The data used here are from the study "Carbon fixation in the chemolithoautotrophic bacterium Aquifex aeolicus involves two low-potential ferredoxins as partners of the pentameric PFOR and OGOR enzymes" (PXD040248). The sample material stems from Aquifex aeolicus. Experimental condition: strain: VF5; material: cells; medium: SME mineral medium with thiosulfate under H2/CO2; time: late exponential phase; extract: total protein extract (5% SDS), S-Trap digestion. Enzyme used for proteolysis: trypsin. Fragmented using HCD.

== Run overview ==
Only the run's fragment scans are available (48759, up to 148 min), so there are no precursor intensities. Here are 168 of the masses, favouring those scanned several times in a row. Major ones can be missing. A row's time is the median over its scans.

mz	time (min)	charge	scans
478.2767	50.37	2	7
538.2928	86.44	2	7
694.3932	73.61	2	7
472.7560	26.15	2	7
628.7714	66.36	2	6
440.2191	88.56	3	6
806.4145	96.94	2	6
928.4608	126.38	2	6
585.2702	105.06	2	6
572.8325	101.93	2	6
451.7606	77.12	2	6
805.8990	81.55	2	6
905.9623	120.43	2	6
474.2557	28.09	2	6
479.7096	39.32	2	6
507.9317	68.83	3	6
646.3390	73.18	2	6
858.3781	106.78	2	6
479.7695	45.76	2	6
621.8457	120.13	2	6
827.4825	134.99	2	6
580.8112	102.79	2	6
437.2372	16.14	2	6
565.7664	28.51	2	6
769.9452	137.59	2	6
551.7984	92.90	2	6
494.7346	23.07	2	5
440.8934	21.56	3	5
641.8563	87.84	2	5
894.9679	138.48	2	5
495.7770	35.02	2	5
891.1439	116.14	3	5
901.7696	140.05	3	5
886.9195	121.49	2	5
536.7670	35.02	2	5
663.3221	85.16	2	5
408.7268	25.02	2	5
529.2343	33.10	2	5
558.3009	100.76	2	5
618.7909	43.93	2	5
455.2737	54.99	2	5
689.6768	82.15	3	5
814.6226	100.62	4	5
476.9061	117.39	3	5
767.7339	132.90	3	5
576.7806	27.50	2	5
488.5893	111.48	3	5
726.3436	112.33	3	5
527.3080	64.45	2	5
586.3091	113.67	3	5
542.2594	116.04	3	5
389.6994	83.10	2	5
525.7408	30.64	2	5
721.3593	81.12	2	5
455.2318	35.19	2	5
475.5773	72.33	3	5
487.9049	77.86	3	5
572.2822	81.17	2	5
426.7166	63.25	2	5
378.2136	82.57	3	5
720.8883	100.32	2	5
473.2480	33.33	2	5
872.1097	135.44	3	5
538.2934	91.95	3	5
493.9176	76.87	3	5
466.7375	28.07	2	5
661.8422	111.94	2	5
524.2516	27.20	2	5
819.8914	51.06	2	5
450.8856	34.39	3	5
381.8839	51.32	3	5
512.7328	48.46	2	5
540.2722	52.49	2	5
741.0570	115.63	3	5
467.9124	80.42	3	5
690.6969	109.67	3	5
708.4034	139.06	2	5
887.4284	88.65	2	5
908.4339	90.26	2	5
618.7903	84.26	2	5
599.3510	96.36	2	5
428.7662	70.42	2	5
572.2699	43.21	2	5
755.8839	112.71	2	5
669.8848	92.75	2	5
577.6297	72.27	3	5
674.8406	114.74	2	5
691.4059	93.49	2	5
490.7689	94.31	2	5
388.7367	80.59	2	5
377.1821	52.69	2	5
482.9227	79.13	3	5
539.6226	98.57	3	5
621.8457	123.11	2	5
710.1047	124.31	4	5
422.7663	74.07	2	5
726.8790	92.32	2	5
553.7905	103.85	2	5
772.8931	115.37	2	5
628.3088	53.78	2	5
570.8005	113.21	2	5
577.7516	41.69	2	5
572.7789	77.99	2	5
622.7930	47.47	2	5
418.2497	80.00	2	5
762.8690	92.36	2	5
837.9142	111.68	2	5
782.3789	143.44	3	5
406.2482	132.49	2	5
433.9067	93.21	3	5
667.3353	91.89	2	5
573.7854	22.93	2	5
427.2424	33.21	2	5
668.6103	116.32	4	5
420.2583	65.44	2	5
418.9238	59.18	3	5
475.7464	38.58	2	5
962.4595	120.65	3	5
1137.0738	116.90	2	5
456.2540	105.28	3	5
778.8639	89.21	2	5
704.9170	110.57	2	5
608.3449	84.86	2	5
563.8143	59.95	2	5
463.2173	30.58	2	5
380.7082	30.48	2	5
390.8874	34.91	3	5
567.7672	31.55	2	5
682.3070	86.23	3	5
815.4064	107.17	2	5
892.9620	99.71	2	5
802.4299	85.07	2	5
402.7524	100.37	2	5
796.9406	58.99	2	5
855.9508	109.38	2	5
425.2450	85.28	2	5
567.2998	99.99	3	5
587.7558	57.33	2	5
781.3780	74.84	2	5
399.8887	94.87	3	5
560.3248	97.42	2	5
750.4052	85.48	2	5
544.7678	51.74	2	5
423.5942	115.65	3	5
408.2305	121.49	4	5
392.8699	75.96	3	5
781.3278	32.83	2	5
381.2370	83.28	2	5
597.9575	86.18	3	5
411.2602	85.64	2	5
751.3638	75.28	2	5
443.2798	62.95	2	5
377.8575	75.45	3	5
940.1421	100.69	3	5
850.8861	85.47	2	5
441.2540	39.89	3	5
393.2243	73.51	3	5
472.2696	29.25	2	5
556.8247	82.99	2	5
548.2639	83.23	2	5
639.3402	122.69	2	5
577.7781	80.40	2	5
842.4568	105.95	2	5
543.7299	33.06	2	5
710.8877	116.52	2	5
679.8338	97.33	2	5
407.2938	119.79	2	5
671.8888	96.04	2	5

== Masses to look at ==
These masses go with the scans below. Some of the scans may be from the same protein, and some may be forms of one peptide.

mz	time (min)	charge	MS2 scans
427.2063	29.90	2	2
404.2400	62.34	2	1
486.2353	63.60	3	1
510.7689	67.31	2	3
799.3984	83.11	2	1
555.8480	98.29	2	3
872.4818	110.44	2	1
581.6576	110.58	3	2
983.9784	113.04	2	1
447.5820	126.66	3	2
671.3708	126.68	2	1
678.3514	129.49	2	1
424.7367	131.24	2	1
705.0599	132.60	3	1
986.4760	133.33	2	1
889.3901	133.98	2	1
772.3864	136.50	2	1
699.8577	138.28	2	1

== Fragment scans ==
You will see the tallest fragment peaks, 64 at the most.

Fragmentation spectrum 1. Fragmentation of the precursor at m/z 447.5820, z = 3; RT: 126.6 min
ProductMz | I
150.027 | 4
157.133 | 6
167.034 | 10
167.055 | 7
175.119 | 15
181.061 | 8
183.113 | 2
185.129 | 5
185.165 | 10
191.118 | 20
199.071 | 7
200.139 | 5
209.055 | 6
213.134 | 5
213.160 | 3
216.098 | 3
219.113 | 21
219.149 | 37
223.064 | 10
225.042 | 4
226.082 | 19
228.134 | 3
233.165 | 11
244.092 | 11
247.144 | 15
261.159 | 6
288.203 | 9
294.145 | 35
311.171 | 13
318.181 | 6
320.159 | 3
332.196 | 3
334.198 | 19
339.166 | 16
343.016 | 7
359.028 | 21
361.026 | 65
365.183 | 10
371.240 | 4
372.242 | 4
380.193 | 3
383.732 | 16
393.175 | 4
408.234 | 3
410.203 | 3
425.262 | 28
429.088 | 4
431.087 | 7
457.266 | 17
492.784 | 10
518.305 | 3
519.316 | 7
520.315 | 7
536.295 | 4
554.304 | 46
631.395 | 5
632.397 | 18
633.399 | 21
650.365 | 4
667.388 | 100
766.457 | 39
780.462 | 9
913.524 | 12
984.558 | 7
Sequence: ENLAFVLEHLR [0.99]
From: GGDEF domain-containing protein (aq_387, O66708)
Identified fragments:
667.388 y(5)
554.304 y(4)
766.457 y(6)
219.149 internal FV-CO
425.262 y(3)
219.113 internal AF
191.118 internal AF-CO
226.082 b(2)-H2O
334.198 y(5)²⁺
457.266 y(7)²⁺
383.732 y(6)²⁺
339.166 b(3)-H2O
247.144 internal FV
175.119 y(1)
913.524 y(7)
244.092 b(2)
492.784 y(8)²⁺
185.165 internal VL-CO
288.203 y(2)
984.558 y(8)
318.181 internal AFV
157.133 internal LA-CO
185.129 internal LA
213.134 y(3)²⁺
200.139 internal NL-CO
536.295 y(4)-H2O
650.365 y(5)-NH3
332.196 internal LAF
213.160 internal VL
410.203 b(4)-H2O
380.193 internal LEH
228.134 internal NL
408.234 y(3)-NH3
216.098 a(2)

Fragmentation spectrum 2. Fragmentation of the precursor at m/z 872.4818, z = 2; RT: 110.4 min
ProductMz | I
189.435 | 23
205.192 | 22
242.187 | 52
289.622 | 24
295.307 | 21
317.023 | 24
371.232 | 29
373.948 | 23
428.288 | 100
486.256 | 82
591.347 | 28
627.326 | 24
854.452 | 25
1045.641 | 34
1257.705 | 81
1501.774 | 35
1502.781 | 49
Sequence: LKEDPDVEIIYPAIK as its M+1 isotope [0.90]
From: GGDEF domain-containing protein (aq_387, O66708)
Identified fragments:
428.288 y(4)
486.256 b(4)
1257.705 y(11)
242.187 b(2)
1502.781 y(13) iso1
1501.774 y(13)
1045.641 y(9)
371.232 b(3)
591.347 y(5)

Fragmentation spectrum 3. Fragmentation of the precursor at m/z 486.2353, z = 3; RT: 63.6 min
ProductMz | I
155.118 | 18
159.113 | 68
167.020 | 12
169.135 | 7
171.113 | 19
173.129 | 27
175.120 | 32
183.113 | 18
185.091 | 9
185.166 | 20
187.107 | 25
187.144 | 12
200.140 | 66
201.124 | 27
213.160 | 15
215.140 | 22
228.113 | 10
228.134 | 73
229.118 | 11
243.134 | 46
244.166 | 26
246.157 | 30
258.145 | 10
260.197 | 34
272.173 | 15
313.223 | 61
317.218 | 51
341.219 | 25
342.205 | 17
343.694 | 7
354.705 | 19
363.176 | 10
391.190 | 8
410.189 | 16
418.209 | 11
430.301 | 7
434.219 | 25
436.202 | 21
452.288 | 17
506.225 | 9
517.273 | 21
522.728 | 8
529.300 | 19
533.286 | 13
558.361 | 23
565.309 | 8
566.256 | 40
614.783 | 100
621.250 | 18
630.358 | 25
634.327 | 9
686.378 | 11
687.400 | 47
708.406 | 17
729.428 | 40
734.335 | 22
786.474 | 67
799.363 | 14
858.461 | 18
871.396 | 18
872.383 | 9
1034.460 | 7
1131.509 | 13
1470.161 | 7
Sequence: NLPPYHLDDSER as its M+1 isotope [0.99]
From: GGDEF domain-containing protein (aq_387, O66708)
Identified fragments:
614.783 y(10)²⁺
228.134 b(2)
200.140 a(2)
566.256 y(9)²⁺
175.120 y(1)
734.335 y(6)
436.202 y(7)²⁺
871.396 y(7)
621.250 y(5)
410.189 y(10)³⁺
1131.509 y(9)
506.225 y(4)
391.190 y(3)
1034.460 y(8)

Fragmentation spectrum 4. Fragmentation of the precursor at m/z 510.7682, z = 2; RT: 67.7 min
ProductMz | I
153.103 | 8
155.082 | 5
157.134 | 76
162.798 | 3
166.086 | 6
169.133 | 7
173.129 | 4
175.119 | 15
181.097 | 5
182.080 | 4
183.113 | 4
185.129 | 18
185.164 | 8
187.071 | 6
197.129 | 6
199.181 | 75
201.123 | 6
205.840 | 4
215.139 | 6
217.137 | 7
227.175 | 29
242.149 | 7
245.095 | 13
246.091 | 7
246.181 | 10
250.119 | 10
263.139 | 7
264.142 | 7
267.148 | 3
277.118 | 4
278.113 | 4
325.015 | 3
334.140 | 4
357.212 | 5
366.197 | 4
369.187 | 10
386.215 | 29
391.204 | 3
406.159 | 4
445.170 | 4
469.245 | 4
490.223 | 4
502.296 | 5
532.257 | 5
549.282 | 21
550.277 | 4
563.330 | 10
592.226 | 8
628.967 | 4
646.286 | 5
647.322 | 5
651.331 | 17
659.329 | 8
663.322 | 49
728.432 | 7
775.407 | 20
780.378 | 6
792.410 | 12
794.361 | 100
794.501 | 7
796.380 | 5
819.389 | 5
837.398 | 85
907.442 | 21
Sequence: LLMNYPNR [0.99]
From: GGDEF domain-containing protein (aq_387, O66708)
Identified fragments:
794.361 y(6)
199.181 a(2)
663.322 y(5)
386.215 y(3)
227.175 b(2)
907.442 y(7)
549.282 y(4)
175.119 y(1)
369.187 y(3)-NH3
250.119 internal NY-CO
246.091 internal MN
532.257 y(4)-NH3
278.113 internal NY

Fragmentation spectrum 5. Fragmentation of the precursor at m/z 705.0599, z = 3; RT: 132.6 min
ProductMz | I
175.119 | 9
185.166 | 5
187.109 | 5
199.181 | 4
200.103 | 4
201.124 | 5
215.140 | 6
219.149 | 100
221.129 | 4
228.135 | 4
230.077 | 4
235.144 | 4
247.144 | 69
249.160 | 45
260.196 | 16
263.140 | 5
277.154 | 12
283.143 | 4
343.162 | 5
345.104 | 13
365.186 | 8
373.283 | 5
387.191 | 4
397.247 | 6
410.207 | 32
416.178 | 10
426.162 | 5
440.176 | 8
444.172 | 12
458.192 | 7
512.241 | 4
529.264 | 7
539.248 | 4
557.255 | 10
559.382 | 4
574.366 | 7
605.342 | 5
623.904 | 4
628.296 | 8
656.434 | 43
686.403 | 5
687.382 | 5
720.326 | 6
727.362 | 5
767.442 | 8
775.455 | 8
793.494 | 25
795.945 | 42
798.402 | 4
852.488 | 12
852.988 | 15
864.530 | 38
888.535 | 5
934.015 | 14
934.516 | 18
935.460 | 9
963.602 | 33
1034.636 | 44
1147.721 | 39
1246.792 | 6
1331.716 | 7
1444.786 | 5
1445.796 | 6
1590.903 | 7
Sequence: FVYLGGDDVLAVAHPSVILK [0.99]
From: GGDEF domain-containing protein (aq_387, O66708)
Identified fragments:
219.149 a(2)
247.144 b(2)
249.160 internal YL-CO
1034.636 y(10)
656.434 y(6)
795.945 y(16)²⁺
1147.721 y(11)
864.530 y(8)
963.602 y(9)
410.207 b(3)
793.494 y(7)
934.516 y(18)²⁺ iso1
260.196 y(2)
852.988 y(17)²⁺ iso1
934.015 y(18)²⁺
345.104 internal GGDD
852.488 y(17)²⁺
277.154 internal YL
767.442 y(15)²⁺
1590.903 y(16)
574.366 y(11)²⁺
397.247 y(7)²⁺
1246.792 y(12)
263.140 internal VY
373.283 y(3)
343.162 internal LGGD
187.109 internal SV
235.144 internal VY-CO
623.904 y(12)²⁺
559.382 y(5)
228.135 internal LGG
230.077 internal GGD

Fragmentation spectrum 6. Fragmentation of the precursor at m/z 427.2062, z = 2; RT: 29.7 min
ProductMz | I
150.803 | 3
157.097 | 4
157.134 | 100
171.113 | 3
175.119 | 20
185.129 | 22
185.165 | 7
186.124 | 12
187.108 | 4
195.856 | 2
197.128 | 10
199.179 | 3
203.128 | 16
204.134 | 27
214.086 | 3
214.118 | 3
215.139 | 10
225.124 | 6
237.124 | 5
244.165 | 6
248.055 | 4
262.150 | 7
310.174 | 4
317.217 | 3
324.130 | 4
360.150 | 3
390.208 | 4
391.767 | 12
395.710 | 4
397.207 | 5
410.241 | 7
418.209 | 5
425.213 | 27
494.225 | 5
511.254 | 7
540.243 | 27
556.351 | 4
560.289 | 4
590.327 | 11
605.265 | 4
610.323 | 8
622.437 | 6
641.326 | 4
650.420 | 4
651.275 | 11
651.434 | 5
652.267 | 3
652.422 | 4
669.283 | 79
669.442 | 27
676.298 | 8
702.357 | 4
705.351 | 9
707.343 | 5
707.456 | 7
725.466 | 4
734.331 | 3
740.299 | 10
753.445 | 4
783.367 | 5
Sequence: ALEDYSR [0.99]
From: Isoprenyl transferase (uppS, O67291)
Identified fragments:
157.134 a(2)
669.283 y(5)
425.213 y(3)
540.243 y(4)
185.129 b(2)
175.119 y(1)
651.275 y(5)-H2O
262.150 y(2)
418.209 p-H2O²⁺
652.267 y(5)-NH3

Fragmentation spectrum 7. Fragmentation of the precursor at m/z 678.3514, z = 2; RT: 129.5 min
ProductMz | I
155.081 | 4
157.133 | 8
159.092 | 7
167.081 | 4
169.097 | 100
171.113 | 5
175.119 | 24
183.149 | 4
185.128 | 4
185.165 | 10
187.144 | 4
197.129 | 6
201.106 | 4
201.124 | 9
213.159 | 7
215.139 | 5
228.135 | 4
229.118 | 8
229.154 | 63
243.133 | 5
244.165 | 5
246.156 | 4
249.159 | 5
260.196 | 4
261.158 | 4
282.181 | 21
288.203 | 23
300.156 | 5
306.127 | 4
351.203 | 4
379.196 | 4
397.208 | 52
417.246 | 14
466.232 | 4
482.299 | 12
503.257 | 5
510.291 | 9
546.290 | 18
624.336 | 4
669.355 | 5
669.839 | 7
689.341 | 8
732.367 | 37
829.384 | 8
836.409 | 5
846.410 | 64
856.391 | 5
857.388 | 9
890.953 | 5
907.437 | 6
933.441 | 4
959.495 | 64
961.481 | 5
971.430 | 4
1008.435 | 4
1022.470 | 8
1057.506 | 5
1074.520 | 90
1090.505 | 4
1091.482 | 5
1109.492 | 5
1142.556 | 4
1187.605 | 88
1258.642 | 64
Sequence: PALDLNWEELR [0.99]
From: GGDEF domain-containing protein (aq_387, O66708)
Identified fragments:
169.097 b(2)
1074.520 y(8)
1187.605 y(9)
1258.642 y(10)
959.495 y(7)
846.410 y(6)
397.208 b(4)
732.367 y(5)
175.119 y(1)
288.203 y(2)
282.181 b(3)
546.290 y(4)
417.246 y(3)
482.299 a(5)
201.124 internal LD-CO
510.291 b(5)
157.133 internal AL-CO
229.118 internal LD
829.384 y(6)-NH3
159.092 immonium W
669.839 p-NH3²⁺
215.139 internal EL-CO
243.133 internal EL
300.156 internal ALD
185.128 internal AL
624.336 b(6)
379.196 b(4)-H2O
228.135 internal LN

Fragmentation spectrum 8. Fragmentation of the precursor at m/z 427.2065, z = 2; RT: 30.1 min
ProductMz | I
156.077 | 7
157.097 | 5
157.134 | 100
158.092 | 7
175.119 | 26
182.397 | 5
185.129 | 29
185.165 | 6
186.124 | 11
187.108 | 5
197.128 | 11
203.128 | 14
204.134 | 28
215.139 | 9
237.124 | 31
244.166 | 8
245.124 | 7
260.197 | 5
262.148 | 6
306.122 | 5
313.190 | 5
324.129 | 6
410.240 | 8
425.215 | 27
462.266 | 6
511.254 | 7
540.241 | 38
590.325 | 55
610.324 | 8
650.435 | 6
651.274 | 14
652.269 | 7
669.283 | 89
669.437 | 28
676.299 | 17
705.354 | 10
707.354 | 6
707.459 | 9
Same precursor as scan 6 and at about the same time. The peaks in common include that scan's b(2), y(1), y(2), y(3), y(4) and y(5).
Sequence: ALEDYSR [0.99]
From: Isoprenyl transferase (uppS, O67291)
Identified fragments:
157.134 a(2)
669.283 y(5)
540.241 y(4)
185.129 b(2)
425.215 y(3)
175.119 y(1)
651.274 y(5)-H2O
158.092 y(1)-NH3
245.124 y(2)-NH3
262.148 y(2)

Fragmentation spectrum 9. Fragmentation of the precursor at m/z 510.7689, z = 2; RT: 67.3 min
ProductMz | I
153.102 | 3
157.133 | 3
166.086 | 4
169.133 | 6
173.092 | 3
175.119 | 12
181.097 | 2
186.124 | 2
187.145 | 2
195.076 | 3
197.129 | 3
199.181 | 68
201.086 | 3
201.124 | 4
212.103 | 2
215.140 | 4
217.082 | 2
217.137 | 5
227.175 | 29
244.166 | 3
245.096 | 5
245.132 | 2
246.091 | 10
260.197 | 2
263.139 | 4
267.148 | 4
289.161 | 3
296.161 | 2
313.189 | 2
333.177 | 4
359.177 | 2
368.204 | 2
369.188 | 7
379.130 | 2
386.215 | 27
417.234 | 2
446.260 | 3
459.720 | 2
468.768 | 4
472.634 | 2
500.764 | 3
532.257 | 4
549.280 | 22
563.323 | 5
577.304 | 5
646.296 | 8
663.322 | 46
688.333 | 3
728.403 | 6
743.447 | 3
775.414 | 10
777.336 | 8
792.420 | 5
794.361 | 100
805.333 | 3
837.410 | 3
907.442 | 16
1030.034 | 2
Same precursor as scan 4 and at about the same time. Recurring here: that scan's b(2), y(1), y(3), y(4), y(5), y(6) and y(7).
Sequence: LLMNYPNR [0.99]
From: GGDEF domain-containing protein (aq_387, O66708)
Identified fragments:
794.361 y(6)
199.181 a(2)
663.322 y(5)
227.175 b(2)
386.215 y(3)
549.280 y(4)
907.442 y(7)
175.119 y(1)
246.091 internal MN
646.296 y(5)-NH3
777.336 y(6)-NH3
369.188 y(3)-NH3
217.137 internal LM-CO
532.257 y(4)-NH3
289.161 y(2)
359.177 internal LMN
245.132 internal LM
368.204 y(3)-H2O
212.103 internal PN

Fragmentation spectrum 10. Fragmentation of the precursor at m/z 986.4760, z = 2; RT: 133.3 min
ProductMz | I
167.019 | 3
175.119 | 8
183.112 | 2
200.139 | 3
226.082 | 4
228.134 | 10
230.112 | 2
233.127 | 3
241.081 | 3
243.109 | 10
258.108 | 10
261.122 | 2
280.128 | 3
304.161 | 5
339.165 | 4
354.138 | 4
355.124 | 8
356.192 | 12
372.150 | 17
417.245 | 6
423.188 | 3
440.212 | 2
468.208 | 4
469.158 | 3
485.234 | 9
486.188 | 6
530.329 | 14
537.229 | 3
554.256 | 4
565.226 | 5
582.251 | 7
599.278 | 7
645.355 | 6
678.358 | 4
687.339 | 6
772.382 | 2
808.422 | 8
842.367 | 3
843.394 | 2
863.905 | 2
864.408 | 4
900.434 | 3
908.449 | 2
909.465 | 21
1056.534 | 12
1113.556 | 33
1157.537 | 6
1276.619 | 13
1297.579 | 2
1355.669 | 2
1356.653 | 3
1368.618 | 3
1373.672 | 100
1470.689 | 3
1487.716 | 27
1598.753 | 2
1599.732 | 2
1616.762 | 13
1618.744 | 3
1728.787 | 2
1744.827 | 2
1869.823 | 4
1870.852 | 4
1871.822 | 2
Sequence: INQENPYGFTYDLLER [0.99]
From: GGDEF domain-containing protein (aq_387, O66708)
Identified fragments:
1373.672 y(11)
1113.556 y(9)
1487.716 y(12)
909.465 y(7)
372.150 internal NQE
530.329 y(4)
1276.619 y(10)
1616.762 y(13)
1056.534 y(8)
356.192 b(3)
243.109 internal NQ
228.134 b(2)
258.108 internal QE
485.234 b(4)
808.422 y(6)
175.119 y(1)
599.278 b(5)
582.251 b(5)-NH3
687.339 y(11)²⁺
645.355 y(5)
417.245 y(3)
304.161 y(2)
339.165 b(3)-NH3
468.208 b(4)-NH3
354.138 internal NQE-H2O
864.408 y(14)-H2O²⁺ iso1
1356.653 y(11)-NH3
1470.689 y(12)-NH3
842.367 b(7)-NH3
233.127 internal PY-CO
200.139 a(2)
1744.827 y(14)
1355.669 y(11)-H2O
863.905 y(14)-H2O²⁺
1599.732 y(13)-NH3
230.112 internal QE-CO
1598.753 y(13)-H2O
261.122 internal PY

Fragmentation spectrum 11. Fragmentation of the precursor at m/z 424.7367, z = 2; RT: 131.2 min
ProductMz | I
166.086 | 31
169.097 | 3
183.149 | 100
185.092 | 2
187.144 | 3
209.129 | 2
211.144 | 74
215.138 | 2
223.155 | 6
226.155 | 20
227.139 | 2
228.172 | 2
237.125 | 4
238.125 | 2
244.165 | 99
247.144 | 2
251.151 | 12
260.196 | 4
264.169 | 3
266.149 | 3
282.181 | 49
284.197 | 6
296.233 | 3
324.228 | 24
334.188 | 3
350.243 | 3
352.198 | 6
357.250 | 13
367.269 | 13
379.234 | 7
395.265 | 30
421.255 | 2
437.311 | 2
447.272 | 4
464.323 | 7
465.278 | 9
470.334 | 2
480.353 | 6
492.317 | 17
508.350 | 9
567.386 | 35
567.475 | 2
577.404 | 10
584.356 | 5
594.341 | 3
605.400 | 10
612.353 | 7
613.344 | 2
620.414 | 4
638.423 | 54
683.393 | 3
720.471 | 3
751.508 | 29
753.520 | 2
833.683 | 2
Sequence: HLTLFAF [0.65] / other [0.35]
From: Isoprenyl transferase (uppS, O67291), if the peptide is right
Identified fragments:
166.086 y(1)
251.151 b(2)
465.278 b(4)
612.353 b(5)
223.155 a(2)
352.198 b(3)
584.356 a(5)
237.125 y(2)
447.272 b(4)-H2O
594.341 b(5)-H2O
683.393 b(6)
334.188 b(3)-H2O

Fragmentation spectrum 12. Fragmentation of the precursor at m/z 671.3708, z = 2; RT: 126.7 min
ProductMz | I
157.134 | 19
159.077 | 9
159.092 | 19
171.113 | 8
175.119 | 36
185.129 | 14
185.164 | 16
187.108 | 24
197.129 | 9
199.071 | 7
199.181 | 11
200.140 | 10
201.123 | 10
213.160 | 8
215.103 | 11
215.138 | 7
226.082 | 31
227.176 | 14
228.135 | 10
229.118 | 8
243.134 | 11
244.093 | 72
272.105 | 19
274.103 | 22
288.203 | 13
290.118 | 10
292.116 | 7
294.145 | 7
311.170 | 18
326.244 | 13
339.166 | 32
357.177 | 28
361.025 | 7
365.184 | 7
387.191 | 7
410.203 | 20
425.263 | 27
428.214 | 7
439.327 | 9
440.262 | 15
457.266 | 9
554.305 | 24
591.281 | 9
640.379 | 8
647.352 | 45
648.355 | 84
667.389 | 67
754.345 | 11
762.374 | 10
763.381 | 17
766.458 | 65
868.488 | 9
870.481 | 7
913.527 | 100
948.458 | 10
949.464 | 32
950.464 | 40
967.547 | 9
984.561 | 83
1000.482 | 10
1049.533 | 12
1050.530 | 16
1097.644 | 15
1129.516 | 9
Sequence: ENLAFVLEHLR as its M+1 isotope [0.99]
From: GGDEF domain-containing protein (aq_387, O66708)
Identified fragments:
913.527 y(7)
984.561 y(8)
244.093 b(2)
667.389 y(5)
766.458 y(6)
175.119 y(1)
339.166 b(3)-H2O
226.082 b(2)-H2O
357.177 b(3)
425.263 y(3)
554.305 y(4)
410.203 b(4)-H2O
157.134 internal LA-CO
185.164 internal VL-CO
1097.644 y(9)
185.129 internal LA
288.203 y(2)
243.134 internal LE
228.135 internal NL
200.140 internal NL-CO
457.266 y(7)²⁺
213.160 internal VL
215.138 internal LE-CO
428.214 b(4)

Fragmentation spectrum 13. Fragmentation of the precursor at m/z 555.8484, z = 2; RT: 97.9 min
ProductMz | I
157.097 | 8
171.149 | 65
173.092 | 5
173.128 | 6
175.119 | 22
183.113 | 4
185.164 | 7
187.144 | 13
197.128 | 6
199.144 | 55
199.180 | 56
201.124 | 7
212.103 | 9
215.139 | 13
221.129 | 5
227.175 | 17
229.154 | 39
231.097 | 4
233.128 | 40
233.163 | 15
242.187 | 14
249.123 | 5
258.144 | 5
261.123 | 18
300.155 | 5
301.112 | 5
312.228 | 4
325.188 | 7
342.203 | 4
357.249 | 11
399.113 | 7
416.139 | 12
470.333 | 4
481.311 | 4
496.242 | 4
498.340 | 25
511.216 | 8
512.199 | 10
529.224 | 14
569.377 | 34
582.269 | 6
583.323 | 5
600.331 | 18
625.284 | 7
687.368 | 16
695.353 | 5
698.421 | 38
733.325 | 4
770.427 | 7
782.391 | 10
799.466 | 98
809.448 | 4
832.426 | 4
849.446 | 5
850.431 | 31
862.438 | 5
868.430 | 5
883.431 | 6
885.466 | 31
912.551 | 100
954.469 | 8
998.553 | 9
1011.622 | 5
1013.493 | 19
Sequence: VVITEAPLLR [0.99]
From: Heme O oxygenase (ctaA, O66543)
Identified fragments:
912.551 y(8)
799.466 y(7)
171.149 a(2)
199.180 internal LL-CO
199.144 b(2)
698.421 y(6)
569.377 y(5)
498.340 y(4)
175.119 y(1)
227.175 internal LL
215.139 internal IT
187.144 internal IT-CO
197.128 internal IT-H2O
1011.622 y(9)
481.311 y(4)-NH3
231.097 internal TE
312.228 b(3)

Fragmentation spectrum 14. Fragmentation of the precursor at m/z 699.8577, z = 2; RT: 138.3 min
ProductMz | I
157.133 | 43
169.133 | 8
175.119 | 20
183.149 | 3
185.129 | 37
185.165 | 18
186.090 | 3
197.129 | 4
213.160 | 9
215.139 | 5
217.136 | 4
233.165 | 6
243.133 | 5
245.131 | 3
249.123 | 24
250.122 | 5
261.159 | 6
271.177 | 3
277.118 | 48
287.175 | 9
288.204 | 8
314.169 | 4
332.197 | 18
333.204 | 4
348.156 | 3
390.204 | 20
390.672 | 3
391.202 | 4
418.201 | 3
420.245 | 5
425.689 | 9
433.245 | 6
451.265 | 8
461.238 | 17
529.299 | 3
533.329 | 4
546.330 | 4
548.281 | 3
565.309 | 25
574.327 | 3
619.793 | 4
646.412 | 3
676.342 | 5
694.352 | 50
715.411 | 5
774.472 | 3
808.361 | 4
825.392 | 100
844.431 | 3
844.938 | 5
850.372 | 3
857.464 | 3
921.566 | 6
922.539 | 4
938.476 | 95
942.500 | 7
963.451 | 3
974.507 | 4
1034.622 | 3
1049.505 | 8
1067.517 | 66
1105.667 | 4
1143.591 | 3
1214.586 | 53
Sequence: ALFELMENYIR [0.99]
From: Isoprenyl transferase (uppS, O67291)
Identified fragments:
825.392 y(6)
938.476 y(7)
1067.517 y(8)
1214.586 y(9)
694.352 y(5)
277.118 internal FE
157.133 a(2)
185.129 b(2)
565.309 y(4)
249.123 internal FE-CO
175.119 y(1)
390.204 internal LFE
332.197 b(3)
461.238 b(4)
1049.505 y(8)-H2O
288.204 y(2)
451.265 y(3)
433.245 a(4)
261.159 internal LF
233.165 internal LF-CO
243.133 internal EL
215.139 internal EL-CO
676.342 y(5)-H2O
546.330 a(5)
217.136 internal LM-CO
808.361 y(6)-NH3
548.281 y(4)-NH3
271.177 y(2)-NH3
245.131 internal LM
574.327 b(5)

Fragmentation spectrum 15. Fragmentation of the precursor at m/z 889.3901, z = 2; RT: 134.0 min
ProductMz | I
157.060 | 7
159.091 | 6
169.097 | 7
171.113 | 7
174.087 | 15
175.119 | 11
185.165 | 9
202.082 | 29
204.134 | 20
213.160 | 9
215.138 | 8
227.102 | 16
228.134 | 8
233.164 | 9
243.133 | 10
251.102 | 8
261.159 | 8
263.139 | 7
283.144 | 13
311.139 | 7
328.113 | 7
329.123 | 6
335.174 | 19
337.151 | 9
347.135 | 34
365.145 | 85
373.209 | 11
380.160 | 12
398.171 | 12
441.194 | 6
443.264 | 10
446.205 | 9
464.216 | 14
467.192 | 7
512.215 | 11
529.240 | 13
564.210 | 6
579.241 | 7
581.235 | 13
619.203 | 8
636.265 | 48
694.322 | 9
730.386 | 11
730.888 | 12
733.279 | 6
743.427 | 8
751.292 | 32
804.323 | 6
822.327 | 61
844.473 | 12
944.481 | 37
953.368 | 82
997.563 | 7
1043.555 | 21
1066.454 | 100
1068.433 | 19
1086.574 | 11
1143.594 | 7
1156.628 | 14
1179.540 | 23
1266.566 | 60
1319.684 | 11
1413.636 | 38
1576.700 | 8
Sequence: NSYFSILMADGDEMGK [0.99]
From: GGDEF domain-containing protein (aq_387, O66708)
Identified fragments:
1066.454 y(10)
365.145 b(3)
953.368 y(9)
822.327 y(8)
1266.566 y(12)
636.265 y(6)
1413.636 y(13)
347.135 b(3)-H2O
751.292 y(7)
202.082 b(2)
1179.540 y(11)
204.134 y(2)
335.174 y(3)
174.087 a(2)
464.216 y(4)
283.144 internal YF-CO
581.235 b(5)-H2O
398.171 internal SYF
380.160 internal SYF-H2O
512.215 b(4)
694.322 b(6)-H2O
337.151 a(3)
446.205 y(4)-H2O
1576.700 y(14)
251.102 internal SY
311.139 internal YF
579.241 y(5)
733.279 y(7)-H2O
804.323 y(8)-H2O

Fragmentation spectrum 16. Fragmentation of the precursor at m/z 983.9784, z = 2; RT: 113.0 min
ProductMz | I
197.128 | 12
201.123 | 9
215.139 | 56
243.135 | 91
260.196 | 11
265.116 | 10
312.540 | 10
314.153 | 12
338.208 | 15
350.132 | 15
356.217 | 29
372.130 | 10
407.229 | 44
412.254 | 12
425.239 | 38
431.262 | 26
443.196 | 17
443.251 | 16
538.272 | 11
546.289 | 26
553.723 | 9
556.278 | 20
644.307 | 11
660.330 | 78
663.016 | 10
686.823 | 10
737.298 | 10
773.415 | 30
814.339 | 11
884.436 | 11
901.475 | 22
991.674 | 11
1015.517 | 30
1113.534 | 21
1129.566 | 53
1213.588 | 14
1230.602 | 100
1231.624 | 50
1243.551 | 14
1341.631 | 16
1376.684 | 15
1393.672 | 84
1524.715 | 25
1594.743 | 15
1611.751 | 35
Sequence: EILSMYTNNQINDGNLK [0.99]
From: GGDEF domain-containing protein (aq_387, O66708)
Identified fragments:
1230.602 y(11)
243.135 b(2)
1393.672 y(12)
660.330 y(6)
215.139 a(2)
1129.566 y(10)
425.239 b(4)-H2O
1611.751 y(14)
773.415 y(7)
1015.517 y(9)
356.217 b(3)
546.289 y(5)
431.262 y(4)
1524.715 y(13)
901.475 y(8)
556.278 b(5)-H2O
443.251 b(4)
338.208 b(3)-H2O
1213.588 y(11)-NH3
260.196 y(2)
201.123 internal LS

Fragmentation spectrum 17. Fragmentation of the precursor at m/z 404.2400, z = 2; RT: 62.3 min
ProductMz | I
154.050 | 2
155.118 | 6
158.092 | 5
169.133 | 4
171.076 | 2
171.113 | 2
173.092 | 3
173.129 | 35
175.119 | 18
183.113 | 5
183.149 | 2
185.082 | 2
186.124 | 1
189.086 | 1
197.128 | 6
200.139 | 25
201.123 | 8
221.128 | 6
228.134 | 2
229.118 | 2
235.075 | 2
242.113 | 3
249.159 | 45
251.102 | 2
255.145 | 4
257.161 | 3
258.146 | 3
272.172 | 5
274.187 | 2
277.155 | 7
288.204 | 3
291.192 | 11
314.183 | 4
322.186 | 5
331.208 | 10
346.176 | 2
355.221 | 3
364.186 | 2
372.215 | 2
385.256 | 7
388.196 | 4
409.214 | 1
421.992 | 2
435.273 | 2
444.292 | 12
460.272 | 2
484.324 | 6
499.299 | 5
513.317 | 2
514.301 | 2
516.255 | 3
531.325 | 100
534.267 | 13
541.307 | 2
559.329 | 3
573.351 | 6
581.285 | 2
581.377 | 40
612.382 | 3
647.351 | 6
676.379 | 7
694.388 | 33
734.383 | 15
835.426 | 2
Sequence: LYSLGVR [0.99]
From: Isoprenyl transferase (uppS, O67291)
Identified fragments:
531.325 y(5)
249.159 a(2)
173.129 internal SL-CO
694.388 y(6)
175.119 y(1)
444.292 y(4)
331.208 y(3)
201.123 internal SL
676.379 y(6)-H2O
277.155 b(2)
183.113 internal SL-H2O
158.092 y(1)-NH3
314.183 y(3)-NH3
258.146 internal SLG
257.161 y(2)-NH3
514.301 y(5)-NH3
513.317 y(5)-H2O
346.176 b(3)-H2O
171.113 internal LG
251.102 internal YS
274.187 y(2)
364.186 b(3)

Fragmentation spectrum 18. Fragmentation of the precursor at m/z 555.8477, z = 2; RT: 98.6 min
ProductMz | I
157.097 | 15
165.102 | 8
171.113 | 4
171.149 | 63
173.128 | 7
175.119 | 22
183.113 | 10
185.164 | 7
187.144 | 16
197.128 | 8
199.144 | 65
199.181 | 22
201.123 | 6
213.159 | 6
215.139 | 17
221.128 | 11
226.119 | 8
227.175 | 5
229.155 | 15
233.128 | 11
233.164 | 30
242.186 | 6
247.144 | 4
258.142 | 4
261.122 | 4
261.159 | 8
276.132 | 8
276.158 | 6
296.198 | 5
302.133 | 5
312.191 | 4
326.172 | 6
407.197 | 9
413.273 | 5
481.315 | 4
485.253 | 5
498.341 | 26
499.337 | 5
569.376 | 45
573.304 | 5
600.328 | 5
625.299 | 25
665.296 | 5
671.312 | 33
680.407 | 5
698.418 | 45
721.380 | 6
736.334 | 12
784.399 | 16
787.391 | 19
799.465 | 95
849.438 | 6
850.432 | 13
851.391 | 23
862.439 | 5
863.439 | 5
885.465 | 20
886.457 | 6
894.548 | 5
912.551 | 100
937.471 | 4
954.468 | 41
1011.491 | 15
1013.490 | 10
Same precursor as scan 13. Shared peaks include that scan's b(2), y(1), y(4), y(5), y(6), y(7) and y(8).
Sequence: VVITEAPLLR [0.99]
From: Heme O oxygenase (ctaA, O66543)
Identified fragments:
912.551 y(8)
799.465 y(7)
199.144 b(2)
171.149 a(2)
698.418 y(6)
569.376 y(5)
498.341 y(4)
175.119 y(1)
199.181 internal LL-CO
215.139 internal IT
187.144 internal IT-CO
197.128 internal IT-H2O
185.164 internal VI-CO
213.159 internal VI
227.175 internal LL
302.133 internal TEA
680.407 y(6)-H2O
894.548 y(8)-H2O
413.273 b(4)
481.315 y(4)-NH3

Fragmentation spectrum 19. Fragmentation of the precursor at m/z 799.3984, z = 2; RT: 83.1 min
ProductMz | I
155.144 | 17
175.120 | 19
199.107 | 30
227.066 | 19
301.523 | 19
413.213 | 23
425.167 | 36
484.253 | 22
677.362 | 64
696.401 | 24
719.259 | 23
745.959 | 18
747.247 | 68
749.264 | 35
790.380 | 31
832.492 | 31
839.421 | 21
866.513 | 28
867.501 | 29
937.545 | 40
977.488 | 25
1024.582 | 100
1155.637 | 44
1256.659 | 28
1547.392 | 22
Sequence: EDPTMSAGLVIAHEK [0.99]
From: GGDEF domain-containing protein (aq_387, O66708)
Identified fragments:
1024.582 y(10)
677.362 y(13)²⁺
1155.637 y(11)
937.545 y(9)
425.167 b(4)-H2O
790.380 p-H2O²⁺
199.107 internal PT
1256.659 y(12)
866.513 y(8)
696.401 y(6)
413.213 y(3)
484.253 y(4)
227.066 b(2)-H2O

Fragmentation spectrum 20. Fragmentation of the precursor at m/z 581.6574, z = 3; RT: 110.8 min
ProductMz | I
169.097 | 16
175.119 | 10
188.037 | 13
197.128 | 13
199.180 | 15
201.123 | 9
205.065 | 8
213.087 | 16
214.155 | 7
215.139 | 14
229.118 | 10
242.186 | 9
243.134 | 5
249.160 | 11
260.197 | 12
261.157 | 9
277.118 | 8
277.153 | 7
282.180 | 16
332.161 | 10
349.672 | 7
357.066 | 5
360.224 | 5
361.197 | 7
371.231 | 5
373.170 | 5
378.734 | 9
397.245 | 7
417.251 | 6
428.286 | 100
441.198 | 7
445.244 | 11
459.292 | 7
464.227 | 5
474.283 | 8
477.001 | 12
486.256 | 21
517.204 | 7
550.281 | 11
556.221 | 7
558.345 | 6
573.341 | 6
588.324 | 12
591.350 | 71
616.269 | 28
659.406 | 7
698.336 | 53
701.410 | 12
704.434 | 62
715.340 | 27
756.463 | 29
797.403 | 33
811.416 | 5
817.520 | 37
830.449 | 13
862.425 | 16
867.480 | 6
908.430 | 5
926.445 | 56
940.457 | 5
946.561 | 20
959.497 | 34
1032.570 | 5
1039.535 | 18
Sequence: LKEDPDVEIIYPAIK [0.99]
From: GGDEF domain-containing protein (aq_387, O66708)
Identified fragments:
428.286 y(4)
591.350 y(5)
704.434 y(6)
926.445 b(8)
698.336 b(6)
817.520 y(7)
797.403 b(7)
486.256 b(4)
946.561 y(8)
1039.535 b(9)
213.087 internal DP
282.180 internal PAI
169.097 internal PA
215.139 internal EI-CO
260.197 y(2)
445.244 internal IYPA
249.160 internal IY-CO
332.161 internal YPA
229.118 internal VE
201.123 internal VE-CO
242.186 b(2)
441.198 internal PDVE
277.153 internal IY
349.672 b(6)²⁺
908.430 b(8)-H2O
243.134 internal EI
373.170 internal KED
371.231 b(3)

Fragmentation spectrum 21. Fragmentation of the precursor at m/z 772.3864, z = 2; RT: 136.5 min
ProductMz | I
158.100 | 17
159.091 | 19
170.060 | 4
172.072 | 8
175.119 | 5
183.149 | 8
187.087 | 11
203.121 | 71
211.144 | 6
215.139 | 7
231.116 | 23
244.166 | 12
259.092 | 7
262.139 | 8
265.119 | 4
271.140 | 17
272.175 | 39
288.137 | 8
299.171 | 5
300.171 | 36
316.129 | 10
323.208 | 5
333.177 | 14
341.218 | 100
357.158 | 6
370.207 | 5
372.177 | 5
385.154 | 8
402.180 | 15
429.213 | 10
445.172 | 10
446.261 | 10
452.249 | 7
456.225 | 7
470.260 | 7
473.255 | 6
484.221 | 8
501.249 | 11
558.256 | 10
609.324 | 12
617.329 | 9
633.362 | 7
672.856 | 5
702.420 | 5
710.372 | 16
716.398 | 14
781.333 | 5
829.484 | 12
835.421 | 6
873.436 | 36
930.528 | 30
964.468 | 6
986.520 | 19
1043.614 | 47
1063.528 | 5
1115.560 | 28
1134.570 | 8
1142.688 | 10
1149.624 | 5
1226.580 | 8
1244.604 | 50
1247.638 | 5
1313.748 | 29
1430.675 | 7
Sequence: IWEEIYTYIADK [0.99]
From: GGDEF domain-containing protein (aq_387, O66708)
Identified fragments:
1244.604 y(10)
272.175 a(2)
300.171 b(2)
873.436 y(7)
1115.560 y(9)
159.091 immonium W
986.520 y(8)
710.372 y(6)
333.177 y(3)
609.324 y(5)
446.261 y(4)
429.213 b(3)
445.172 internal WEE
558.256 b(4)
262.139 y(2)
1430.675 y(11)
372.177 internal EEI
Apparently also in the isolation window: MVGNVLTIVFEPPK, charge 2, m/z 772.43; its peaks: b(2) 231.116, y(2) 244.166, b(3) 288.137, y(3) 341.218, b(4) 402.180, y(4) 470.260, b(5) 501.249, y(5) 617.329, y(6) 716.398, y(7) 829.484, y(8) 930.528, y(9) 1043.614, y(10) 1142.688, y(12) 1313.748

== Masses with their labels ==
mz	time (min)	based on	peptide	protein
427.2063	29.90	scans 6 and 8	ALEDYSR	uppS
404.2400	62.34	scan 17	LYSLGVR	uppS
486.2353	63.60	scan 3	NLPPYHLDDSER as its M+1 isotope	GGDEF domain-containing protein (O66708)
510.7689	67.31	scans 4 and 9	LLMNYPNR	GGDEF domain-containing protein (O66708)
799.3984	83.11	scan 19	EDPTMSAGLVIAHEK	GGDEF domain-containing protein (O66708)
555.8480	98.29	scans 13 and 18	VVITEAPLLR	ctaA
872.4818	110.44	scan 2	LKEDPDVEIIYPAIK as its M+1 isotope	GGDEF domain-containing protein (O66708)
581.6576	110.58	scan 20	LKEDPDVEIIYPAIK	GGDEF domain-containing protein (O66708)
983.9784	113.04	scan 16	EILSMYTNNQINDGNLK	GGDEF domain-containing protein (O66708)
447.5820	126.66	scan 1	ENLAFVLEHLR	GGDEF domain-containing protein (O66708)
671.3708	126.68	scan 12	ENLAFVLEHLR as its M+1 isotope	GGDEF domain-containing protein (O66708)
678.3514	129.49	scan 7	PALDLNWEELR	GGDEF domain-containing protein (O66708)
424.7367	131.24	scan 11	HLTLFAF (uncertain)	uppS, if the peptide is right
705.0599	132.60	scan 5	FVYLGGDDVLAVAHPSVILK	GGDEF domain-containing protein (O66708)
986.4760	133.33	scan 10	INQENPYGFTYDLLER	GGDEF domain-containing protein (O66708)
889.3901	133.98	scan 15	NSYFSILMADGDEMGK	GGDEF domain-containing protein (O66708)
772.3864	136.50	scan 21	IWEEIYTYIADK	GGDEF domain-containing protein (O66708)
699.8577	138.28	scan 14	ALFELMENYIR	uppS

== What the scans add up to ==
- Scans 1, 2, 3, 4, 5, 7, 9, 10, 12, 15, 16, 19, 20 and 21: 11 peptides of GGDEF domain-containing protein (aq_387, O66708). These scans cover residues 42-56, 63-70, 92-103, 153-168, 199-209, 211-222, 279-295, 339-354, 397-416 and 440-465 of its 621 residues.
- Scans 6, 8, 14 and 17: 3 peptides of Isoprenyl transferase (uppS, O67291). These scans cover residues 72-82, 88-94 and 214-220 of its 231 residues. Scan 11 may belong here too.